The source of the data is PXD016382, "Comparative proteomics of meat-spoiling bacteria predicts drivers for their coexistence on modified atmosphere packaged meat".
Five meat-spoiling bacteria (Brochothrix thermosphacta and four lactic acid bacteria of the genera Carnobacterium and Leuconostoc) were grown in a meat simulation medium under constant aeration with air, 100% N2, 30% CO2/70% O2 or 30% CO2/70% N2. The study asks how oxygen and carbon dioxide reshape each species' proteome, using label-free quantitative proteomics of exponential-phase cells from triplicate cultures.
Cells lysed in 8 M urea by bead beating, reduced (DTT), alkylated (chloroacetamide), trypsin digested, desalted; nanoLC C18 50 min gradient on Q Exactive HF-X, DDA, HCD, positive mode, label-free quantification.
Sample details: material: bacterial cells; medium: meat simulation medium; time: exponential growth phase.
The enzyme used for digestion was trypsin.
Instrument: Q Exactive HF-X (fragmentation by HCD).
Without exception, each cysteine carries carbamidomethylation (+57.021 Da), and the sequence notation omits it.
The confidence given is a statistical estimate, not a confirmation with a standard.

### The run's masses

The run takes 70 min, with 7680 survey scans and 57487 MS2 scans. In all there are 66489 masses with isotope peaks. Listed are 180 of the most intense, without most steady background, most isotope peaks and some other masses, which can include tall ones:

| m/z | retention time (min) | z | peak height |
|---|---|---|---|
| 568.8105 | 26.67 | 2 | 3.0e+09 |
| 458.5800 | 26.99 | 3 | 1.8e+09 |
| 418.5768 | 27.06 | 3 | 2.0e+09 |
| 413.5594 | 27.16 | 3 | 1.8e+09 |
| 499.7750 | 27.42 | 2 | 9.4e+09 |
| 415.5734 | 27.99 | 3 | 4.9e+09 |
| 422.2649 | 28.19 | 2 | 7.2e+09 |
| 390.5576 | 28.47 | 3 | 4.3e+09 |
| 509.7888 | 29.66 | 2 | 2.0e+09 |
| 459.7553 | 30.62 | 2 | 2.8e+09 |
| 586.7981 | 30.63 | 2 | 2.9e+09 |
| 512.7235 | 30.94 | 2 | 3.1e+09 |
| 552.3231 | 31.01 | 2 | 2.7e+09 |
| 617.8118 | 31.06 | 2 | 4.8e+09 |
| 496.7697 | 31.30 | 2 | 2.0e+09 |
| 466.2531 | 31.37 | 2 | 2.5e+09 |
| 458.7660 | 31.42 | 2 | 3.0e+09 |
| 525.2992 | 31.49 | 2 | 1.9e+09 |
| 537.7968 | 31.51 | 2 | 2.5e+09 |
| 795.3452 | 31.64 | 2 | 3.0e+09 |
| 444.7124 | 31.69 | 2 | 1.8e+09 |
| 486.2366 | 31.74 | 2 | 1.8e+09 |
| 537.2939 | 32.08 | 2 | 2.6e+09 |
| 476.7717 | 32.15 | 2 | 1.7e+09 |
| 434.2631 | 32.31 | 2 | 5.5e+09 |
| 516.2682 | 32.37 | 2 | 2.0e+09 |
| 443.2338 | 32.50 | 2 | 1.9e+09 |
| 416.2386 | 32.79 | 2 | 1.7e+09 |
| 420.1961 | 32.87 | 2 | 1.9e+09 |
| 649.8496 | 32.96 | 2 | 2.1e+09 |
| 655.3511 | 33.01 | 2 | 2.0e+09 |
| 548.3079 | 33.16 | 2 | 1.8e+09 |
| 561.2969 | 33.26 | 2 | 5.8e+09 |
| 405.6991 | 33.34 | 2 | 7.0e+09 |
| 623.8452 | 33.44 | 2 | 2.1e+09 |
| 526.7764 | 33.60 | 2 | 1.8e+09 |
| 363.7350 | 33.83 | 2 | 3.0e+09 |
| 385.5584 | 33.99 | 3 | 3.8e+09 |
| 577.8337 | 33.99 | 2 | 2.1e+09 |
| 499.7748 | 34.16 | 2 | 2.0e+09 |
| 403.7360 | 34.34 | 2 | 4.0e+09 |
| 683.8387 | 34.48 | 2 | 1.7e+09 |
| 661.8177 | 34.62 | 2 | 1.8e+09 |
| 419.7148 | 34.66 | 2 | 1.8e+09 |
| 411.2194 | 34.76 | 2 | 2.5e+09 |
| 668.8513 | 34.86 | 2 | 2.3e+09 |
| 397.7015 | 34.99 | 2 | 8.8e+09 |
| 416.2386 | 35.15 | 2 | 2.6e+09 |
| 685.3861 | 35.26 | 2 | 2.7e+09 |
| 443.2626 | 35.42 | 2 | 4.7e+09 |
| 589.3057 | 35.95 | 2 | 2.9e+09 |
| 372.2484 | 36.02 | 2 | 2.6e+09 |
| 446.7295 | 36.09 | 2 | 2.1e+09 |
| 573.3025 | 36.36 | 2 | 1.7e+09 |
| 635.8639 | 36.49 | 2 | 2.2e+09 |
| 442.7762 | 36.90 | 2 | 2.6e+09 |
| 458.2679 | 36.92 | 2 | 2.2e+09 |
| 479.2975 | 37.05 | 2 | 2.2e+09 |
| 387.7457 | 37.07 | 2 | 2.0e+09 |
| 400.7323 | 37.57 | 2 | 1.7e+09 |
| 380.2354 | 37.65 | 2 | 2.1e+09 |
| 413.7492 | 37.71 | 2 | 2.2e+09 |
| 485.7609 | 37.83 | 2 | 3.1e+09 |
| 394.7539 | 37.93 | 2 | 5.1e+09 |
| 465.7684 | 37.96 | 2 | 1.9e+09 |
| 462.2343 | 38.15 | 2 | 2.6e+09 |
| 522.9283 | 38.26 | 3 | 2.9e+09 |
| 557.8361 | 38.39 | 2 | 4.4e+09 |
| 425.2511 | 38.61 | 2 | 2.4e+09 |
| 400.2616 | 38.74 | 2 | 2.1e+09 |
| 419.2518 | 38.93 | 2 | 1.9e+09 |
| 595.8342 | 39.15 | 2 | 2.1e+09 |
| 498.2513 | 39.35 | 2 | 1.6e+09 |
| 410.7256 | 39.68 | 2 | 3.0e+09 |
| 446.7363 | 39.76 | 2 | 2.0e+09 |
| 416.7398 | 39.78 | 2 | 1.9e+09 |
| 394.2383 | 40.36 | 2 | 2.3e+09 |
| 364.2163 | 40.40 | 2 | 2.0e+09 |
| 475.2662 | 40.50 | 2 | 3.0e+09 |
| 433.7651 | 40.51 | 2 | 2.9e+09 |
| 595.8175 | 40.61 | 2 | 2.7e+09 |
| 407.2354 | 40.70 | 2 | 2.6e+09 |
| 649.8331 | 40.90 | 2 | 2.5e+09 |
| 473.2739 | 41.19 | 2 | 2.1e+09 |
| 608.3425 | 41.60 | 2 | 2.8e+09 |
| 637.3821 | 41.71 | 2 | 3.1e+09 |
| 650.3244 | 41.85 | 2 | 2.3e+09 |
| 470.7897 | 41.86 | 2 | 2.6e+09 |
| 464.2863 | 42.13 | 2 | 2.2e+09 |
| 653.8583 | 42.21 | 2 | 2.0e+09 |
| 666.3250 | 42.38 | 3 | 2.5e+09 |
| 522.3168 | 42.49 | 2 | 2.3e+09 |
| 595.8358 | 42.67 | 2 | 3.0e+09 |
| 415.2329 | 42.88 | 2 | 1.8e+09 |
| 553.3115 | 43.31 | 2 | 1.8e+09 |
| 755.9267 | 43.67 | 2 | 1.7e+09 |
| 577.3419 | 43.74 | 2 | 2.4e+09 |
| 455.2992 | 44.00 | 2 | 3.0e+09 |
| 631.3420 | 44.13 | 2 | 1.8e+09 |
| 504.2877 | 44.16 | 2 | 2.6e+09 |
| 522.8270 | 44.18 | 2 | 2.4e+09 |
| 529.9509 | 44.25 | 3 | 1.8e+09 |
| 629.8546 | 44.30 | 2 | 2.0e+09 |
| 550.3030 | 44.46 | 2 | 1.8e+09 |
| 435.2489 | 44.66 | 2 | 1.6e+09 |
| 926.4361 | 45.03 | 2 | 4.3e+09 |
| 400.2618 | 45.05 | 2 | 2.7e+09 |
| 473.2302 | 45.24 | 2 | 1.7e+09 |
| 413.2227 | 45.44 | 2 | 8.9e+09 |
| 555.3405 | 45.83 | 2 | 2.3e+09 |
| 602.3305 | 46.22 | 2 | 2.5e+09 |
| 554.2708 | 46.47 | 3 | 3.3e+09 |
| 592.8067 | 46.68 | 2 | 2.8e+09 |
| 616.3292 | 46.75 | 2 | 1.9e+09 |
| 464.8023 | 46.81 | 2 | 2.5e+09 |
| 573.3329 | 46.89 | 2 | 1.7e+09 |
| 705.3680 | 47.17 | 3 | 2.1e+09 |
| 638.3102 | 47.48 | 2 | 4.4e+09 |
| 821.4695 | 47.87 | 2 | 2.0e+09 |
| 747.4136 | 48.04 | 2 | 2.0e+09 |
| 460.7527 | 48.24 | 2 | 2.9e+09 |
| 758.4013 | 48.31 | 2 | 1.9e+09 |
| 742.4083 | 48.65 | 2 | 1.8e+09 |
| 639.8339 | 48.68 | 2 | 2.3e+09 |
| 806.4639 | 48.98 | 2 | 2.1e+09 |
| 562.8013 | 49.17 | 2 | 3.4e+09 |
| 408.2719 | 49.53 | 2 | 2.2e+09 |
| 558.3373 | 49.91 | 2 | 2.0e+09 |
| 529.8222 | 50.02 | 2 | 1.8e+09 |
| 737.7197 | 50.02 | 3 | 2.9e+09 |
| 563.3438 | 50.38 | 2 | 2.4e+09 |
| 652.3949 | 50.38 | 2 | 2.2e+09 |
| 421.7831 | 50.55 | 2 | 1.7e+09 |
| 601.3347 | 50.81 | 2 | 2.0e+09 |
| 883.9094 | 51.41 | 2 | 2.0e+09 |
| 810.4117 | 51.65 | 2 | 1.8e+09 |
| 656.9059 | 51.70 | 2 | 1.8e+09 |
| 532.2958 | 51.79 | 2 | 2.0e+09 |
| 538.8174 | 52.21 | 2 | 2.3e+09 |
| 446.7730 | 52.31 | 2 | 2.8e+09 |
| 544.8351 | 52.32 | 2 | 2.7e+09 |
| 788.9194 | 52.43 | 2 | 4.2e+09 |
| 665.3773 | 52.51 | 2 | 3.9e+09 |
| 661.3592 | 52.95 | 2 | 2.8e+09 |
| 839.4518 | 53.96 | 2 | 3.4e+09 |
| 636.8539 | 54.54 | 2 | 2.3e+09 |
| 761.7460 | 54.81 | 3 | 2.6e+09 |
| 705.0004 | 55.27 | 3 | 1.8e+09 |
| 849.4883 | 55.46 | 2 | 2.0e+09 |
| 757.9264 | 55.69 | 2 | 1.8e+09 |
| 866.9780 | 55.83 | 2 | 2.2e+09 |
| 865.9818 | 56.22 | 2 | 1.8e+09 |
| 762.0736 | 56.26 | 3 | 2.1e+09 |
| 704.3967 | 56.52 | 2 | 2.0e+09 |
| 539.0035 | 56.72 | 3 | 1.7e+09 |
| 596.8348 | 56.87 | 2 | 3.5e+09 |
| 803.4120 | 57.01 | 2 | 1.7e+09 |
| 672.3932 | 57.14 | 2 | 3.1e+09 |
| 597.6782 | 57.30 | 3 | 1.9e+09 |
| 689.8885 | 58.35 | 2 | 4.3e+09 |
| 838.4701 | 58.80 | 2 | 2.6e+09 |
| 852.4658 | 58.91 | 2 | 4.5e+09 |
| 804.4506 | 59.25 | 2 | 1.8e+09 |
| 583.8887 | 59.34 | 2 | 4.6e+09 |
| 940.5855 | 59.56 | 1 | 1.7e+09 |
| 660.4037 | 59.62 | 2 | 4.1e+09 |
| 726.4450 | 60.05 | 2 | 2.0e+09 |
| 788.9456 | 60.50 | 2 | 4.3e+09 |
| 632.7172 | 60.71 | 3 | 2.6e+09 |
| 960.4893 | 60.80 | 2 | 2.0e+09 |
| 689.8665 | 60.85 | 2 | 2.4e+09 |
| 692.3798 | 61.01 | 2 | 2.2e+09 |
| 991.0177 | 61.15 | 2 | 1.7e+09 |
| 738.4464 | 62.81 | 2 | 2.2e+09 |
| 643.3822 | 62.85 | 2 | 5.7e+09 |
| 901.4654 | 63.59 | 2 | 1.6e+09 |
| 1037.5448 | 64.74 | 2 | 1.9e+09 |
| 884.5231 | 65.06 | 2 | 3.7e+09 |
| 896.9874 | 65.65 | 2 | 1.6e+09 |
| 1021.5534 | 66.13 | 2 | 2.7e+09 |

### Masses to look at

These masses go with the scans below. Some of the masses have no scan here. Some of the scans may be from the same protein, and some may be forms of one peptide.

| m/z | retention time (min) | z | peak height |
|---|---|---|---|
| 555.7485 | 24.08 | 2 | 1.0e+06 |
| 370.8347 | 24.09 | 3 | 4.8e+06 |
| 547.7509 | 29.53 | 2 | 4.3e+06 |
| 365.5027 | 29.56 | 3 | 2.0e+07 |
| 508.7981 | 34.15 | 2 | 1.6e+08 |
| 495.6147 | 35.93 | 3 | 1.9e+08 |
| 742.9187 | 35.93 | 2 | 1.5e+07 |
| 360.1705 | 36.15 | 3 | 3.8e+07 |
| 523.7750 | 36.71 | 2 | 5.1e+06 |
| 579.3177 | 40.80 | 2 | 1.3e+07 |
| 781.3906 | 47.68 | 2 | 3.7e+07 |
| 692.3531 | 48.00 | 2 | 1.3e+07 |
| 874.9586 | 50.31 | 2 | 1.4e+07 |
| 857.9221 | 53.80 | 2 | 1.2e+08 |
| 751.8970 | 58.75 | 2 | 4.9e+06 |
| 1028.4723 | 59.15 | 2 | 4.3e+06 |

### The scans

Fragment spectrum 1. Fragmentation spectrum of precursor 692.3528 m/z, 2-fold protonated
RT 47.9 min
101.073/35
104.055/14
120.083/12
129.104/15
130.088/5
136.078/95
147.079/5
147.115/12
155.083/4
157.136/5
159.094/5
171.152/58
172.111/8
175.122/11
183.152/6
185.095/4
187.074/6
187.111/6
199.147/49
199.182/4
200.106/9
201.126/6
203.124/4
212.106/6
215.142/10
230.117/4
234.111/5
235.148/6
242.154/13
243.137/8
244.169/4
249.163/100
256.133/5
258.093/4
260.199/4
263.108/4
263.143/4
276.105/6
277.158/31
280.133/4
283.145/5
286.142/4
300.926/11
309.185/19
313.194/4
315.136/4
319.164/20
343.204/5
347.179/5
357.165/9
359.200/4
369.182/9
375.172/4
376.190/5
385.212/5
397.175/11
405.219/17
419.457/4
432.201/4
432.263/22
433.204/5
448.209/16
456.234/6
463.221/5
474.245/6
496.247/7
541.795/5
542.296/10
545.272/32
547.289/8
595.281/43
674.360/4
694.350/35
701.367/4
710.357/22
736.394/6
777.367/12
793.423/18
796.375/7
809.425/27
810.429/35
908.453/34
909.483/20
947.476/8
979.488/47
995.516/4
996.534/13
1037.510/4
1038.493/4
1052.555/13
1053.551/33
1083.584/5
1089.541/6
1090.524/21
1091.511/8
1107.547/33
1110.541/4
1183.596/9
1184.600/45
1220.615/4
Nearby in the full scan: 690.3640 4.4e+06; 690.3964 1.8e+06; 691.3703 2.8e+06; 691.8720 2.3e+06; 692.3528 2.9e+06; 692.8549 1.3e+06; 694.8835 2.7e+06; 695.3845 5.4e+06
Putative peptide: YLQADVVFEGDK
Estimated probability: 0.99
Marked peaks:
101.073 imm. Q
120.083 imm. F
129.104 y1-H2O
130.088 y1-NH3
136.078 imm. Y
147.115 y1
172.111 internal-QA-CO
187.074 internal-AD
200.106 internal-QA
242.154 internal-LQ
249.163 a2
277.158 b2
286.142 internal-ADV
313.194 internal-LQA
315.136 internal-QAD
319.164 y3
376.190 internal-VFE
385.212 internal-ADVV
405.219 b3
448.209 y4
545.272 y10-H2O(2+)
595.281 y5
694.350 y6
793.423 y7
908.453 y8
979.488 y9
1089.541 y10-H2O
1090.524 y10-NH3
1107.547 y10
Another precursor seems to contribute: VVMGSVVYDGSLR/2 at m/z 691.37, with y1 175.122, b2 199.147, y4 432.263, b5 474.245, y5 547.289, y6 710.357, y7 809.425, y10 1052.555, y11 1183.596

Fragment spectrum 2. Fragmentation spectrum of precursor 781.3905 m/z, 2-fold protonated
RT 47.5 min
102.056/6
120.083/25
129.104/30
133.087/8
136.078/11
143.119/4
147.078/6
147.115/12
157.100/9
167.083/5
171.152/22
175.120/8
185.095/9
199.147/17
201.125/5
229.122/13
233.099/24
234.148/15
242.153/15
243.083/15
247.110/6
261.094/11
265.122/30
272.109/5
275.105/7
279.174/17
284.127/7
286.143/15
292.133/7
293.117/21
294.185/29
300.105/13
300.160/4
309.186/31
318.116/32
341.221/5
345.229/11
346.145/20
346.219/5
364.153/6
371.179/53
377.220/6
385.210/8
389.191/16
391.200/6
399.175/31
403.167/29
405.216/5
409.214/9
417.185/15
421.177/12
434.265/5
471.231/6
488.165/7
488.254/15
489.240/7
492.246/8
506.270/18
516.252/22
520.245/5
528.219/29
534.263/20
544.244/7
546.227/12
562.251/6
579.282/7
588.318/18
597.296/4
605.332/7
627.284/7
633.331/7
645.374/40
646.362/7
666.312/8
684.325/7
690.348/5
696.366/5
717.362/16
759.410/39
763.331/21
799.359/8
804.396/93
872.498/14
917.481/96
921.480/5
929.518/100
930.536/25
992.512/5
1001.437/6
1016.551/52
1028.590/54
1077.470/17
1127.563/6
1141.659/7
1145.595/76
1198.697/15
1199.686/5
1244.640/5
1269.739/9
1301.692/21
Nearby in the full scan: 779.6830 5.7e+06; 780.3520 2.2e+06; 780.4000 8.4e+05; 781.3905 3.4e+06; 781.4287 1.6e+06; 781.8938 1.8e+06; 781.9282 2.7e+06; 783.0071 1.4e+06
Putative peptide: EMGVEVISENEGLR
Estimated probability: 0.99
Marked peaks:
102.056 a1
175.120 y1
233.099 a2
243.083 b2-H2O
261.094 b2
286.143 internal-GVE
300.105 b3-H2O
300.160 internal-EGL
318.116 b3
345.229 y3
385.210 internal-GVEV
389.191 a4
399.175 b4-H2O
417.185 b4
528.219 b5-H2O
546.227 b5
588.318 y5
627.284 b6-H2O
717.362 y6
804.396 y7
917.481 y8
1016.551 y9
1145.595 y10
1301.692 y12

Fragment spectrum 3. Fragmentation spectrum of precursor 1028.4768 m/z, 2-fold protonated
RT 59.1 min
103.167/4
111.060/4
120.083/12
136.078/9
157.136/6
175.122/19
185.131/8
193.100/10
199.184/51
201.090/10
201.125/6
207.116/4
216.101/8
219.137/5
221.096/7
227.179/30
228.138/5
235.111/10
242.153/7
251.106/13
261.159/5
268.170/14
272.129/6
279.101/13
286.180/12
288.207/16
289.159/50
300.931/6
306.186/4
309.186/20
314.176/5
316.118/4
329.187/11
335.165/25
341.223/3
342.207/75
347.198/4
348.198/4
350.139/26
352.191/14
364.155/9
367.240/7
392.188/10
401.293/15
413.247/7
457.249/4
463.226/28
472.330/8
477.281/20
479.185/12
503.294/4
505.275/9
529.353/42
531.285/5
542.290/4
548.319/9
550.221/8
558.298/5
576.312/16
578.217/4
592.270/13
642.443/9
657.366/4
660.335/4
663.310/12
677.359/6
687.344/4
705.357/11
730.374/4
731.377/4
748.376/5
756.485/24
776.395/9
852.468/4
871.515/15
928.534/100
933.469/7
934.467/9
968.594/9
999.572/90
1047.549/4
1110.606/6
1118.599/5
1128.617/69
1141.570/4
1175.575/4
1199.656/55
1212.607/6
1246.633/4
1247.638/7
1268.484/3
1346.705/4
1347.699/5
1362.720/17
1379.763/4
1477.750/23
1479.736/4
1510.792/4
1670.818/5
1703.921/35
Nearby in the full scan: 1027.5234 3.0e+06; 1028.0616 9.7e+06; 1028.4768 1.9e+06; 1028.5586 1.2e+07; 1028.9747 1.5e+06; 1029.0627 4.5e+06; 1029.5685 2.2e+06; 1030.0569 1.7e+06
Putative peptide: FDDEAMTEEEAISQLQTV
Estimated probability: 0.90
Marked peaks:
120.083 imm. F
201.125 y2-H2O
219.137 y2
235.111 a2
329.187 y3-H2O
347.198 y3
350.139 a3
550.221 a5
578.217 b5
657.366 y6-H2O
1246.633 y11
1268.484 b11

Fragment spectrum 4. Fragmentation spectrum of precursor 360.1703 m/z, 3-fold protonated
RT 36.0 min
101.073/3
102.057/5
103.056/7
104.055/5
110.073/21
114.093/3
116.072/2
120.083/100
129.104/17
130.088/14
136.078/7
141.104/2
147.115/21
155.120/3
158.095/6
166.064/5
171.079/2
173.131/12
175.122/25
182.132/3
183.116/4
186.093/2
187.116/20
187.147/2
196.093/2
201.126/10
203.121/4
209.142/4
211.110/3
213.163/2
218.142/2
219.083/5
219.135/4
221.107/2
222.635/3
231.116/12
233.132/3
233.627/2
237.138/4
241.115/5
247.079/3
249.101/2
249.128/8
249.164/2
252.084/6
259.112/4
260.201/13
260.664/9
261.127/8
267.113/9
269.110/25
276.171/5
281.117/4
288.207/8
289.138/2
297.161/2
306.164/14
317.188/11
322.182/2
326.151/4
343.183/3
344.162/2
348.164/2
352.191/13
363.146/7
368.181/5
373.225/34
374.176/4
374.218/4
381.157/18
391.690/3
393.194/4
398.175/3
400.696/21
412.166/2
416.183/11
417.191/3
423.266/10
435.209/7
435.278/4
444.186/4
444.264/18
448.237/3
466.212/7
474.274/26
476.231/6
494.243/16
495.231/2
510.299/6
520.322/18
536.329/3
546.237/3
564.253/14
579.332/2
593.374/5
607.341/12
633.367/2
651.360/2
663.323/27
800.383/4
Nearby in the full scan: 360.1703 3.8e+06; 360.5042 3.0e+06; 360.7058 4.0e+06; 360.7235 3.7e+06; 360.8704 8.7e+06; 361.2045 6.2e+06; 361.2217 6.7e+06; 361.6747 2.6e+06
Putative peptide: FMHVEEMR
Estimated probability: 0.99
Marked peaks:
102.057 imm. E
104.055 imm. M
110.073 imm. H
120.083 imm. F
158.095 y1-NH3
175.122 y1
289.138 y2-NH3
306.164 y2
368.181 internal-MHV
391.690 y6-H2O(2+)
398.175 b3-H2O
400.696 y6(2+)
416.183 b3
435.209 y3
466.212 y7(2+)
495.231 internal-HVEE
546.237 y4-H2O
564.253 y4
663.323 y5
800.383 y6

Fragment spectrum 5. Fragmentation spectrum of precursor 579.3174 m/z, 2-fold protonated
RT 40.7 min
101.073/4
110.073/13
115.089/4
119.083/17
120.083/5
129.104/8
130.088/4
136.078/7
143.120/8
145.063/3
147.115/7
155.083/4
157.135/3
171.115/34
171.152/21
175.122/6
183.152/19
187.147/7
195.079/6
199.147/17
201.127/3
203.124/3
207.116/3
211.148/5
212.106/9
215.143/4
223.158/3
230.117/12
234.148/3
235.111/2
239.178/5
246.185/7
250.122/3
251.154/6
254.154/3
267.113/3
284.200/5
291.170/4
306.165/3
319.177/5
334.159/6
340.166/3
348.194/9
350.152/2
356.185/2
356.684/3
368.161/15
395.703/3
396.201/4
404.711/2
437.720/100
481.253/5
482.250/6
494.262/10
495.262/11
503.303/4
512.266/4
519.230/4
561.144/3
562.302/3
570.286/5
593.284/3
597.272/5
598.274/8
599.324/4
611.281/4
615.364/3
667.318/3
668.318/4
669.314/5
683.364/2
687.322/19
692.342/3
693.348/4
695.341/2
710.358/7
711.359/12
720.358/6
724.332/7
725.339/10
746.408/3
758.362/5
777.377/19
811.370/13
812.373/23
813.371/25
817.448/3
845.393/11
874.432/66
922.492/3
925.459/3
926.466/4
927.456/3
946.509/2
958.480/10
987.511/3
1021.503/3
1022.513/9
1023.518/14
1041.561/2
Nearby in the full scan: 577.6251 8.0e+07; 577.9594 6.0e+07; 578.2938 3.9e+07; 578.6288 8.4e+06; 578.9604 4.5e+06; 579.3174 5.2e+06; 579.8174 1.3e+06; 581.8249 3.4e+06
Putative peptide: VALPGGCAIGSR
Estimated probability: 0.99
Marked peaks:
143.120 a2
171.115 b2
175.122 y1
212.106 internal-PGG
284.200 b3
319.177 y3
437.720 y9(2+)
494.262 y10(2+)
503.303 y5
720.358 y7
777.377 y8
874.432 y9
987.511 y10

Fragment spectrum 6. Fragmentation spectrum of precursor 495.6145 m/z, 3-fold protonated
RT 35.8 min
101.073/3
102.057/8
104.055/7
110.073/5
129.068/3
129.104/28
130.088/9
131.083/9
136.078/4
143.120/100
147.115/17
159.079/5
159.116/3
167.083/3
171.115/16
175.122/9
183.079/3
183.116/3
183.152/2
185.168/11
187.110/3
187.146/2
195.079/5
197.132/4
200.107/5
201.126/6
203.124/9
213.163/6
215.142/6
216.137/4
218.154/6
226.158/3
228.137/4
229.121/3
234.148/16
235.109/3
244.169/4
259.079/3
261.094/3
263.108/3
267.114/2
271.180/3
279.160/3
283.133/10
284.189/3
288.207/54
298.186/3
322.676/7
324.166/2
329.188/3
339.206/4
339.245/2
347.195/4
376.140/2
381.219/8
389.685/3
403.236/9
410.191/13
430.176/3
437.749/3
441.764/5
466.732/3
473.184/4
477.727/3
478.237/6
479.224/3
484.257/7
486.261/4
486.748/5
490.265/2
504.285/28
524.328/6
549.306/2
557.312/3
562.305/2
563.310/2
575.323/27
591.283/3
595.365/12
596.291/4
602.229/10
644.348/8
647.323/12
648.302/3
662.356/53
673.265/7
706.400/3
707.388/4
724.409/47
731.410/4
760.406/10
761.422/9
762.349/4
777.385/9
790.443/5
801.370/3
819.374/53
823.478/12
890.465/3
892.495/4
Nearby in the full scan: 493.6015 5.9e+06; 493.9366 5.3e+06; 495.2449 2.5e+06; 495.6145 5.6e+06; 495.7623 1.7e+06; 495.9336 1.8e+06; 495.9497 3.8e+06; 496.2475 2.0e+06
Putative peptide: KPLQGAEVSATDLR
Estimated probability: 0.99
Marked peaks:
101.073 imm. Q
102.057 imm. E
175.122 y1
226.158 b2
271.180 y2-NH3
279.160 y5-H2O(2+)
288.207 y2
298.186 b6(2+)
322.676 y6-H2O(2+)
339.206 internal-PLQ
339.245 b3
381.219 y7(2+)
403.236 y3
504.285 y4
524.328 b5
557.312 y5-H2O
575.323 y5
595.365 b6
644.348 y6-H2O
662.356 y6
706.400 b7-H2O
707.388 b7-NH3
724.409 b7
761.422 y7
823.478 b8
890.465 y8
892.495 b9-H2O

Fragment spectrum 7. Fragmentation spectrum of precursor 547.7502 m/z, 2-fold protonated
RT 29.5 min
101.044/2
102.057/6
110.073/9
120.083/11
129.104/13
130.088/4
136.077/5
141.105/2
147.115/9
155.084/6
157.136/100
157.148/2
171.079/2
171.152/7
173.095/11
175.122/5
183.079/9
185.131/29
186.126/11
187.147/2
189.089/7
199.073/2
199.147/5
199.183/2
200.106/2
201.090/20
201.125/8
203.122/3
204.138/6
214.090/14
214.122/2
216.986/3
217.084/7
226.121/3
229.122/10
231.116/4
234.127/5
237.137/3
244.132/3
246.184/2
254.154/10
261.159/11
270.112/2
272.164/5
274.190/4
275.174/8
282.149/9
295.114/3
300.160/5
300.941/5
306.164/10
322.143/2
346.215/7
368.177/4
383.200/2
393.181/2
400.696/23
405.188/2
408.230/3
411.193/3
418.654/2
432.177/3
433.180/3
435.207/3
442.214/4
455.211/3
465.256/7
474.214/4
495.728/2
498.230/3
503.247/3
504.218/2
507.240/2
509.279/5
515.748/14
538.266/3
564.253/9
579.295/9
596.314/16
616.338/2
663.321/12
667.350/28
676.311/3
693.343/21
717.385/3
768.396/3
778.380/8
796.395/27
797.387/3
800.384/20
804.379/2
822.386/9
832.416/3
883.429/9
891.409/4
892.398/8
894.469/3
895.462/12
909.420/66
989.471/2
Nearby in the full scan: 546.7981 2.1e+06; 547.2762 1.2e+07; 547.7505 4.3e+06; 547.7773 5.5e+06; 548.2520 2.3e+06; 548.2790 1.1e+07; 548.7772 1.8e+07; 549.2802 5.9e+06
Compared with scan 4, this peptide measures about 16.00 Da heavier. The peaks in common include scan 4's y1, y2, y3, y4, y5, y6 and y6(2+). Moved by the same mass, divided by the ion's charge: scan 4's b3 to 432.177, y7(2+) to 474.214.
Putative peptide: FM[Oxidation]HVEEMR
Estimated probability: 0.90
Marked peaks:
102.057 imm. E
110.073 imm. H
120.083 imm. F
175.122 y1
231.116 b2-CH4SO
295.114 b2
306.164 y2
368.177 b3-CH4SO
400.696 y6(2+)
432.177 b3
435.207 y3
442.214 y7-CH4SO(2+)
474.214 y7(2+)
515.748 prec-CH4SO(2+)
564.253 y4
663.321 y5
800.384 y6
Another precursor seems to contribute: EAVEASYAAGK/2 at m/z 548.28, with y1 147.115, b2 201.090, y2 204.138, y3 275.174, b3 300.160, y4 346.215, y5 509.279, y6 596.314, y7 667.350, y8 796.395, y9 895.462

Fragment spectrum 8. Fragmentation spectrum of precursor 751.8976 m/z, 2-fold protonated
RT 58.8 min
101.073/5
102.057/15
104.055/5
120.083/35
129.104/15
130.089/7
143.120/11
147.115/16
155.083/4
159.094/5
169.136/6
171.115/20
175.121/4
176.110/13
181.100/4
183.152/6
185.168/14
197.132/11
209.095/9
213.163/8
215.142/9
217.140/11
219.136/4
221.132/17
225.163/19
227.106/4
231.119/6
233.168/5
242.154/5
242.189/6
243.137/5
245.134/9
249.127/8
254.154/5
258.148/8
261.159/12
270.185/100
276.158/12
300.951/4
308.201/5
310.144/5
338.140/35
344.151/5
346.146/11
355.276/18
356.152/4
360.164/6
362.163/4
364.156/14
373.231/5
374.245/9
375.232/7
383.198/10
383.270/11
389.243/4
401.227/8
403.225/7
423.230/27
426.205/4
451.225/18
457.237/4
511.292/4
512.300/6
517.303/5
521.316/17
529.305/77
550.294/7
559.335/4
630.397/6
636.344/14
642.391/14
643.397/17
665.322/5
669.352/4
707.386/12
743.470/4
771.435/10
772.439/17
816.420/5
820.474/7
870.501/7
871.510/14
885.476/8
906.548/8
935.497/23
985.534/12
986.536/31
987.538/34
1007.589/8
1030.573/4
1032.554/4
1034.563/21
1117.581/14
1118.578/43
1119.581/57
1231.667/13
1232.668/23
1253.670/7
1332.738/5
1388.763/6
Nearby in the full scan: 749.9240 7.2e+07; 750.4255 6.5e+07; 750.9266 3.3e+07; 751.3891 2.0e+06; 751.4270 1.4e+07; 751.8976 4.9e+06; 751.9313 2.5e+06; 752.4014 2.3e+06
Putative peptide: EPEIVDLAN[Deamidated]FLNK
Estimated probability: 0.99
Marked peaks:
102.057 a1
120.083 imm. F
129.104 y1-H2O
130.089 y1-NH3
147.115 y1
209.095 b2-H2O
227.106 b2
261.159 y2
338.140 b3-H2O
356.152 b3
374.245 y3
451.225 b4-H2O
457.237 internal-EIVD
521.316 y4
550.294 b5-H2O
636.344 y5
665.322 b6-H2O
707.386 y6
820.474 y7
935.497 y8
1034.563 y9

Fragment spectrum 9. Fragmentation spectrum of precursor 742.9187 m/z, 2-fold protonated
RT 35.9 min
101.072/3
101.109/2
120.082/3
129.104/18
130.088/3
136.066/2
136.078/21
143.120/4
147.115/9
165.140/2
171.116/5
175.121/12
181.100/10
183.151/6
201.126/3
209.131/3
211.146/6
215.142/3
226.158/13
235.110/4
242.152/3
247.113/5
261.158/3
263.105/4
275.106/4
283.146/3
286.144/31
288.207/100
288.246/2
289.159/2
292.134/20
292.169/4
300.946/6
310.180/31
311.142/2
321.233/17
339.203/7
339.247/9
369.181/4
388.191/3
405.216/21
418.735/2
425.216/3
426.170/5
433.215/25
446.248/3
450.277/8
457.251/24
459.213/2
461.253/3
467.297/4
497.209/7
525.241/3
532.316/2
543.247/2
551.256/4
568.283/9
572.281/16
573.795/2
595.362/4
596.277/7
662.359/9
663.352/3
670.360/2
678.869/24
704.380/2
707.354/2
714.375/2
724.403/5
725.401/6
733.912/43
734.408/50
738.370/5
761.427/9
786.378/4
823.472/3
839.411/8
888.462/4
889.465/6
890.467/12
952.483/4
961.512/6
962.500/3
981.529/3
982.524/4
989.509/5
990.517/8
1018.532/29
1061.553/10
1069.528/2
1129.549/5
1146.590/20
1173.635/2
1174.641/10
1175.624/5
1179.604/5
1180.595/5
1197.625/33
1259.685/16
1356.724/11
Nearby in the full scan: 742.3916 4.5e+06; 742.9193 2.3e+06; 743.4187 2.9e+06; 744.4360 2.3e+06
The same neutral mass as scan 6, in a different charge state and at about the same time. The peaks in common include scan 6's b6, b7, b8, y1, y2, y6, y7 and y8.
Putative peptide: KPLQGAEVSATDLR
Estimated probability: 0.99
Marked peaks:
101.072 imm. Q
101.109 a1
175.121 y1
183.151 internal-PL-CO
209.131 b2-NH3
211.146 internal-PL
226.158 b2
242.152 internal-LQ
288.207 y2
321.233 b3-H2O
339.247 b3
450.277 b4-NH3
467.297 b4
573.795 y11(2+)
595.362 b6
662.359 y6
670.360 y13-NH3(2+)
678.869 y13(2+)
724.403 b7
733.912 prec-H2O(2+)
734.408 prec-NH3(2+)
761.427 y7
823.472 b8
890.467 y8
961.512 y9
981.529 b10
1018.532 y10
1129.549 y11-NH3
1146.590 y11
1179.604 b12-H2O
1180.595 b12-NH3
1197.625 b12
1259.685 y12
1356.724 y13

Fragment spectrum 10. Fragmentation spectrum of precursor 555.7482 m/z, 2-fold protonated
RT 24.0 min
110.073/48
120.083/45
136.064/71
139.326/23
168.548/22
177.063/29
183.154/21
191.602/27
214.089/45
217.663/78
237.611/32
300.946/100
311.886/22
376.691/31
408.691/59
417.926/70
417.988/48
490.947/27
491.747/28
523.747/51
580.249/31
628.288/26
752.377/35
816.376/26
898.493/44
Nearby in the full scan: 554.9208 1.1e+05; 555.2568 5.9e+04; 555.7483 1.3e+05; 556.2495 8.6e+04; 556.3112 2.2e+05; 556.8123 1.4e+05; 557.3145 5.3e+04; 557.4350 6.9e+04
Against scan 7, the neutral mass is about 16.00 Da heavier. Shifted by that mass, divided by the ion's charge: scan 7's y4 to 580.249, y6 to 816.376, y6(2+) to 408.691.
Putative peptide: FM[Oxidation]HVEEM[Oxidation]R
Estimated probability: 0.90
Marked peaks:
110.073 imm. H
120.083 imm. F
376.691 y6-CH4SO(2+)
408.691 y6(2+)
580.249 y4
816.376 y6

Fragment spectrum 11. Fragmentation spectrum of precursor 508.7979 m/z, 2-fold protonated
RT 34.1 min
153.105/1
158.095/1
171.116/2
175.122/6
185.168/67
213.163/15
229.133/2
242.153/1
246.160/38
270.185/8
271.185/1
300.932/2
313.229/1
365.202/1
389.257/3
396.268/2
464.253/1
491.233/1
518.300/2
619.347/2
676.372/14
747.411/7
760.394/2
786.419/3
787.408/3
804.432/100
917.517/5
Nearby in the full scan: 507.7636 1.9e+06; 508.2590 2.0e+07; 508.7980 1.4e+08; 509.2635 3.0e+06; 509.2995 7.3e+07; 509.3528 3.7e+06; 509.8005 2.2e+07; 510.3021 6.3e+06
Putative peptide: VIGAGTETIR
Estimated probability: 0.99
Marked peaks:
158.095 y1-NH3
171.116 internal-IG
175.122 y1
185.168 a2
213.163 b2
242.153 internal-IGA
270.185 b3
365.202 y7-H2O(2+)
389.257 y3
518.300 y4
619.347 y5
676.372 y6
747.411 y7
786.419 y8-H2O
787.408 y8-NH3
804.432 y8
917.517 y9

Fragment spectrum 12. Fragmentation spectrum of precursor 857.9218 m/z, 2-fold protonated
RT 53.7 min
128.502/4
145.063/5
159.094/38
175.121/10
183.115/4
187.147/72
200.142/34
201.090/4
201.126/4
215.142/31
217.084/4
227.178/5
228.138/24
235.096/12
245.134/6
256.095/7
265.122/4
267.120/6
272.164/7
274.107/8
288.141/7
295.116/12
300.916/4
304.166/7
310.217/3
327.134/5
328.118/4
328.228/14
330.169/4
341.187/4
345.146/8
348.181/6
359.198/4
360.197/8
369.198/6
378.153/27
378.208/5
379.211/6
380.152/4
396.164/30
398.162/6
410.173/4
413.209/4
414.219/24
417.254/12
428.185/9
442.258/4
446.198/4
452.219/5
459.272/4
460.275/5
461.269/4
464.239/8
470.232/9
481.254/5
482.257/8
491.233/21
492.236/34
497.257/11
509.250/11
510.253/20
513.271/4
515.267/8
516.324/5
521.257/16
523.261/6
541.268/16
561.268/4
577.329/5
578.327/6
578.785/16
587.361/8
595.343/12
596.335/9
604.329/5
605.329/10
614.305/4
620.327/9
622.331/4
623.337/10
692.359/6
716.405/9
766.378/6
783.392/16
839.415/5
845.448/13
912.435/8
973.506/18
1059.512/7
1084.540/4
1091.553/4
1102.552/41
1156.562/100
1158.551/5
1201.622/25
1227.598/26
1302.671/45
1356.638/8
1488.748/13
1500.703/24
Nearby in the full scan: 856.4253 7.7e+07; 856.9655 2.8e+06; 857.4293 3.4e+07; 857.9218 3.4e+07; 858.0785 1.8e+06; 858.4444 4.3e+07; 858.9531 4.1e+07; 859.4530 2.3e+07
Putative peptide: TIGSEAPFEYVSQMR
Estimated probability: 0.99
Marked peaks:
175.121 y1
187.147 a2
215.142 b2
256.095 internal-GSE-H2O
272.164 b3
274.107 internal-GSE
341.187 b4-H2O
345.146 internal-GSEA
359.198 b4
470.232 b5-H2O
521.257 y4
541.268 b6-H2O
578.785 y9(2+)
614.305 y10(2+)
620.327 y5
783.392 y6
912.435 y7
1059.512 y8
1156.562 y9
1227.598 y10
1356.638 y11
1500.703 y13
Another precursor seems to contribute: NLWTVEQEEAVIER/2 at m/z 858.45, with b2 228.138, y2 304.166, b3 414.219, y3 417.254, b4 515.267, y4 516.324, y5 587.361, y6 716.405, y7 845.448, y8 973.506, y9 1102.552, y10 1201.622, y11 1302.671, y12 1488.748

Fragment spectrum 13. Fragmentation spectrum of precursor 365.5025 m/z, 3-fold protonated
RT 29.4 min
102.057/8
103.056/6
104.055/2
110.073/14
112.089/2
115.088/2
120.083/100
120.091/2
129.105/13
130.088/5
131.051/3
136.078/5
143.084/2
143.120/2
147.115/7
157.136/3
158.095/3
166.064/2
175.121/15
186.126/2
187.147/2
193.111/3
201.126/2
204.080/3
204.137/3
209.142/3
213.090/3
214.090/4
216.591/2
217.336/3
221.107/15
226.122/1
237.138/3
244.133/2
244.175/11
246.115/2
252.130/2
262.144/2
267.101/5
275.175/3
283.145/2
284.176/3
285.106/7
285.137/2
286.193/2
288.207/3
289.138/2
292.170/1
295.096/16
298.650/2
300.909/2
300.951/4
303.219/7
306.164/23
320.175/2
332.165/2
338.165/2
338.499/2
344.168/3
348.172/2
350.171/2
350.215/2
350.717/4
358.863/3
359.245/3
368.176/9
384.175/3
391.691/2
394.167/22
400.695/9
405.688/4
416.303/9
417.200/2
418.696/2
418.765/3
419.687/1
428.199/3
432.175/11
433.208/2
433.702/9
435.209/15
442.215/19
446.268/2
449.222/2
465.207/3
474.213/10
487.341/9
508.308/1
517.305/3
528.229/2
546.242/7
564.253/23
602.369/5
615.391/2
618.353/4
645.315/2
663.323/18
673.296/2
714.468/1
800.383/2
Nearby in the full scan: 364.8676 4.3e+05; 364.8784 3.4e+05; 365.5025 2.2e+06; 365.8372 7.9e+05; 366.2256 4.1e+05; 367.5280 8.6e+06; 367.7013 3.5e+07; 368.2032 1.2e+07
The same neutral mass as scan 7, in a different charge state and at about the same time. The peaks in common include scan 7's y1, y2, y3, y4, y5, y6, y6(2+) and y7(2+).
Putative peptide: FM[Oxidation]HVEEMR
Estimated probability: 0.99
Marked peaks:
102.057 imm. E
104.055 imm. M
110.073 imm. H
112.089 imm. R-NH3
120.083 imm. F
158.095 y1-NH3
175.121 y1
209.142 internal-HV-CO
216.591 b3(2+)
237.138 internal-HV
285.106 internal-M[Oxidation]H
289.138 y2-NH3
306.164 y2
332.165 y5(2+)
344.168 prec-CH4SO(3+)
368.176 b3-CH4SO
384.175 internal-M[Oxidation]HV
391.691 y6-H2O(2+)
400.695 y6(2+)
417.200 y3-H2O
432.175 b3
435.209 y3
442.215 y7-CH4SO(2+)
465.207 y7-H2O(2+)
474.213 y7(2+)
546.242 y4-H2O
564.253 y4
645.315 y5-H2O
663.323 y5
800.383 y6

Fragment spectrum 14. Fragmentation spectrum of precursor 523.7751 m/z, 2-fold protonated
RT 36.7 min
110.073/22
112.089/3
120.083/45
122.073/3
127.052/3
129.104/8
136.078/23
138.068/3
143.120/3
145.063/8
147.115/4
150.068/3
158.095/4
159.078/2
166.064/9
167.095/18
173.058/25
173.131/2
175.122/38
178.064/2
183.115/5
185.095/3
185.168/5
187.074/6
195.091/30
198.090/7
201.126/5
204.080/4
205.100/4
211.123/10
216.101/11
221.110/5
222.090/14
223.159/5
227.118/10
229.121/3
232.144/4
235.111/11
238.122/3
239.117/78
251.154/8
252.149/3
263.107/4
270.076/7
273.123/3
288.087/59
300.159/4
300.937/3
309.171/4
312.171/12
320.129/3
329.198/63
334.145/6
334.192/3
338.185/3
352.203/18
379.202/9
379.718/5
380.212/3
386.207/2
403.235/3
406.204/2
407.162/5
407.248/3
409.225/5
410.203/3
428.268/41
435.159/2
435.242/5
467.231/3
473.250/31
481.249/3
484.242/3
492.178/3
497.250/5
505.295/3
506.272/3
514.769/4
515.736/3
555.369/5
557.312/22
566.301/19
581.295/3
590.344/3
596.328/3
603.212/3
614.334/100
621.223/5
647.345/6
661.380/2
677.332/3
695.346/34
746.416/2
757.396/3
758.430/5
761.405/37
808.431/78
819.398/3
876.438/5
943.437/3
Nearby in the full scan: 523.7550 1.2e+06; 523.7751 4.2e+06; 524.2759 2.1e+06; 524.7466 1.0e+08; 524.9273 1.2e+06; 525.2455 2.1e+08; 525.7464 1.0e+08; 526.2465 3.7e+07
Putative peptide: THLEYLDR
Estimated probability: 0.99
Marked peaks:
110.073 imm. H
112.089 imm. R-NH3
136.078 imm. Y
158.095 y1-NH3
175.122 y1
211.123 a2
221.110 b2-H2O
239.117 b2
273.123 y2-NH3
334.192 b3-H2O
352.203 b3
379.202 b6(2+)
386.207 y3-NH3
403.235 y3
406.204 internal-LEY
473.250 y7(2+)
481.249 b4
514.769 prec-H2O(2+)
566.301 y4
677.332 y5-H2O
695.346 y5
757.396 b6
808.431 y6

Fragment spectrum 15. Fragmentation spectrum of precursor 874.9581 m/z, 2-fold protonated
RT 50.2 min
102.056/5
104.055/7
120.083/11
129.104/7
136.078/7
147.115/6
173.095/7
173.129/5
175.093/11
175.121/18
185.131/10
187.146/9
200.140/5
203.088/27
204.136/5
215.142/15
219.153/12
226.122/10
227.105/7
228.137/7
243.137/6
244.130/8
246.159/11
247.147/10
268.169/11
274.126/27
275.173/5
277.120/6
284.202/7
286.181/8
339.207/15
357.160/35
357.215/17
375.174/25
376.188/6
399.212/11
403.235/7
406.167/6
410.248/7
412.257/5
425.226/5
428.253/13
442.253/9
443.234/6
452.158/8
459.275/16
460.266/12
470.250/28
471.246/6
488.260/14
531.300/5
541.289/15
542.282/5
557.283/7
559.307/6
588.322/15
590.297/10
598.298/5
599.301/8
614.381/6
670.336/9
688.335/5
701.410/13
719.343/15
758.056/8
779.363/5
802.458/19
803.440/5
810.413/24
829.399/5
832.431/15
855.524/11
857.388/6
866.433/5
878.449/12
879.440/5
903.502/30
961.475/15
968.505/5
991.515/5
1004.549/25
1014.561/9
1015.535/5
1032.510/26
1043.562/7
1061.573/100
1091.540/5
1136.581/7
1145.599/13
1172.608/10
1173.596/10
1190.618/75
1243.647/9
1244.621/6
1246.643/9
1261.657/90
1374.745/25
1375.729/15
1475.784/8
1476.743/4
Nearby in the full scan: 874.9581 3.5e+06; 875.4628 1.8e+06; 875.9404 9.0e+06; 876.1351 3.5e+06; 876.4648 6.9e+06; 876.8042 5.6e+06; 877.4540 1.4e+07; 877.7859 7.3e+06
Putative peptide: MAATLAEGTTTLENVAR
Estimated probability: 0.99
Marked peaks:
102.056 imm. E
104.055 imm. M
173.095 internal-AT
175.093 a2
175.121 y1
185.131 internal-LA
187.146 internal-TL-CO
203.088 b2
215.142 internal-TL
226.122 internal-AAT-H2O
243.137 internal-LE
244.130 internal-AAT
246.159 y2
268.169 internal-ATL-H2O
274.126 b3
286.181 internal-ATL
357.160 b4-H2O
375.174 b4
459.275 y4
460.266 a5
470.250 b5-H2O
488.260 b5
541.289 b6-H2O
588.322 y5
670.336 b7-H2O
701.410 y6
802.458 y7
903.502 y8
1004.549 y9
1043.562 y10-H2O
1061.573 y10
1172.608 y11-H2O
1173.596 y11-NH3
1190.618 y11
1243.647 y12-H2O
1244.621 y12-NH3
1261.657 y12
1374.745 y13
1475.784 y14

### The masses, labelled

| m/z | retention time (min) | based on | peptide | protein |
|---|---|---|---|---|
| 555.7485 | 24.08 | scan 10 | FM[Oxidation]HVEEM[Oxidation]R | murA |
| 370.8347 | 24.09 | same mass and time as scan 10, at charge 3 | FM[Oxidation]HVEEM[Oxidation]R | murA |
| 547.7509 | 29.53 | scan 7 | FM[Oxidation]HVEEMR | murA |
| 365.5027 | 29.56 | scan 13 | FM[Oxidation]HVEEMR | murA |
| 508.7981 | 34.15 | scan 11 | VIGAGTETIR | murA |
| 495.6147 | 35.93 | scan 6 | KPLQGAEVSATDLR | murA |
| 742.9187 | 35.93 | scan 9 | KPLQGAEVSATDLR | murA |
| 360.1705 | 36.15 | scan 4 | FMHVEEMR | murA |
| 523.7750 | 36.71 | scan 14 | THLEYLDR | murA |
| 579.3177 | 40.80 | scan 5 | VALPGGCAIGSR | murA |
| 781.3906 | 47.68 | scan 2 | EMGVEVISENEGLR | murA |
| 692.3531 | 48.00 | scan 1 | YLQADVVFEGDK | murA |
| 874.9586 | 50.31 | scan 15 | MAATLAEGTTTLENVAR | murA |
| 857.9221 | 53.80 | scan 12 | TIGSEAPFEYVSQMR | murA |
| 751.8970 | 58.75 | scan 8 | EPEIVDLAN[Deamidated]FLNK | murA |
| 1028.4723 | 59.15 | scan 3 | FDDEAMTEEEAISQLQTV | murA |

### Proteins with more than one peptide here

- Scans 1, 2, 3, 4, 5, 6, 7, 8, 9, 10, 11, 12, 13, 14 and 15: 11 peptides of UDP-N-acetylglucosamine 1-carboxyvinyltransferase (murA, A0A1D2JY01). These scans cover residues 60-71, 79-93, 111-122, 172-201, 206-215, 269-282, 332-339, 358-371, 390-397 and 416-433 of its 433 residues.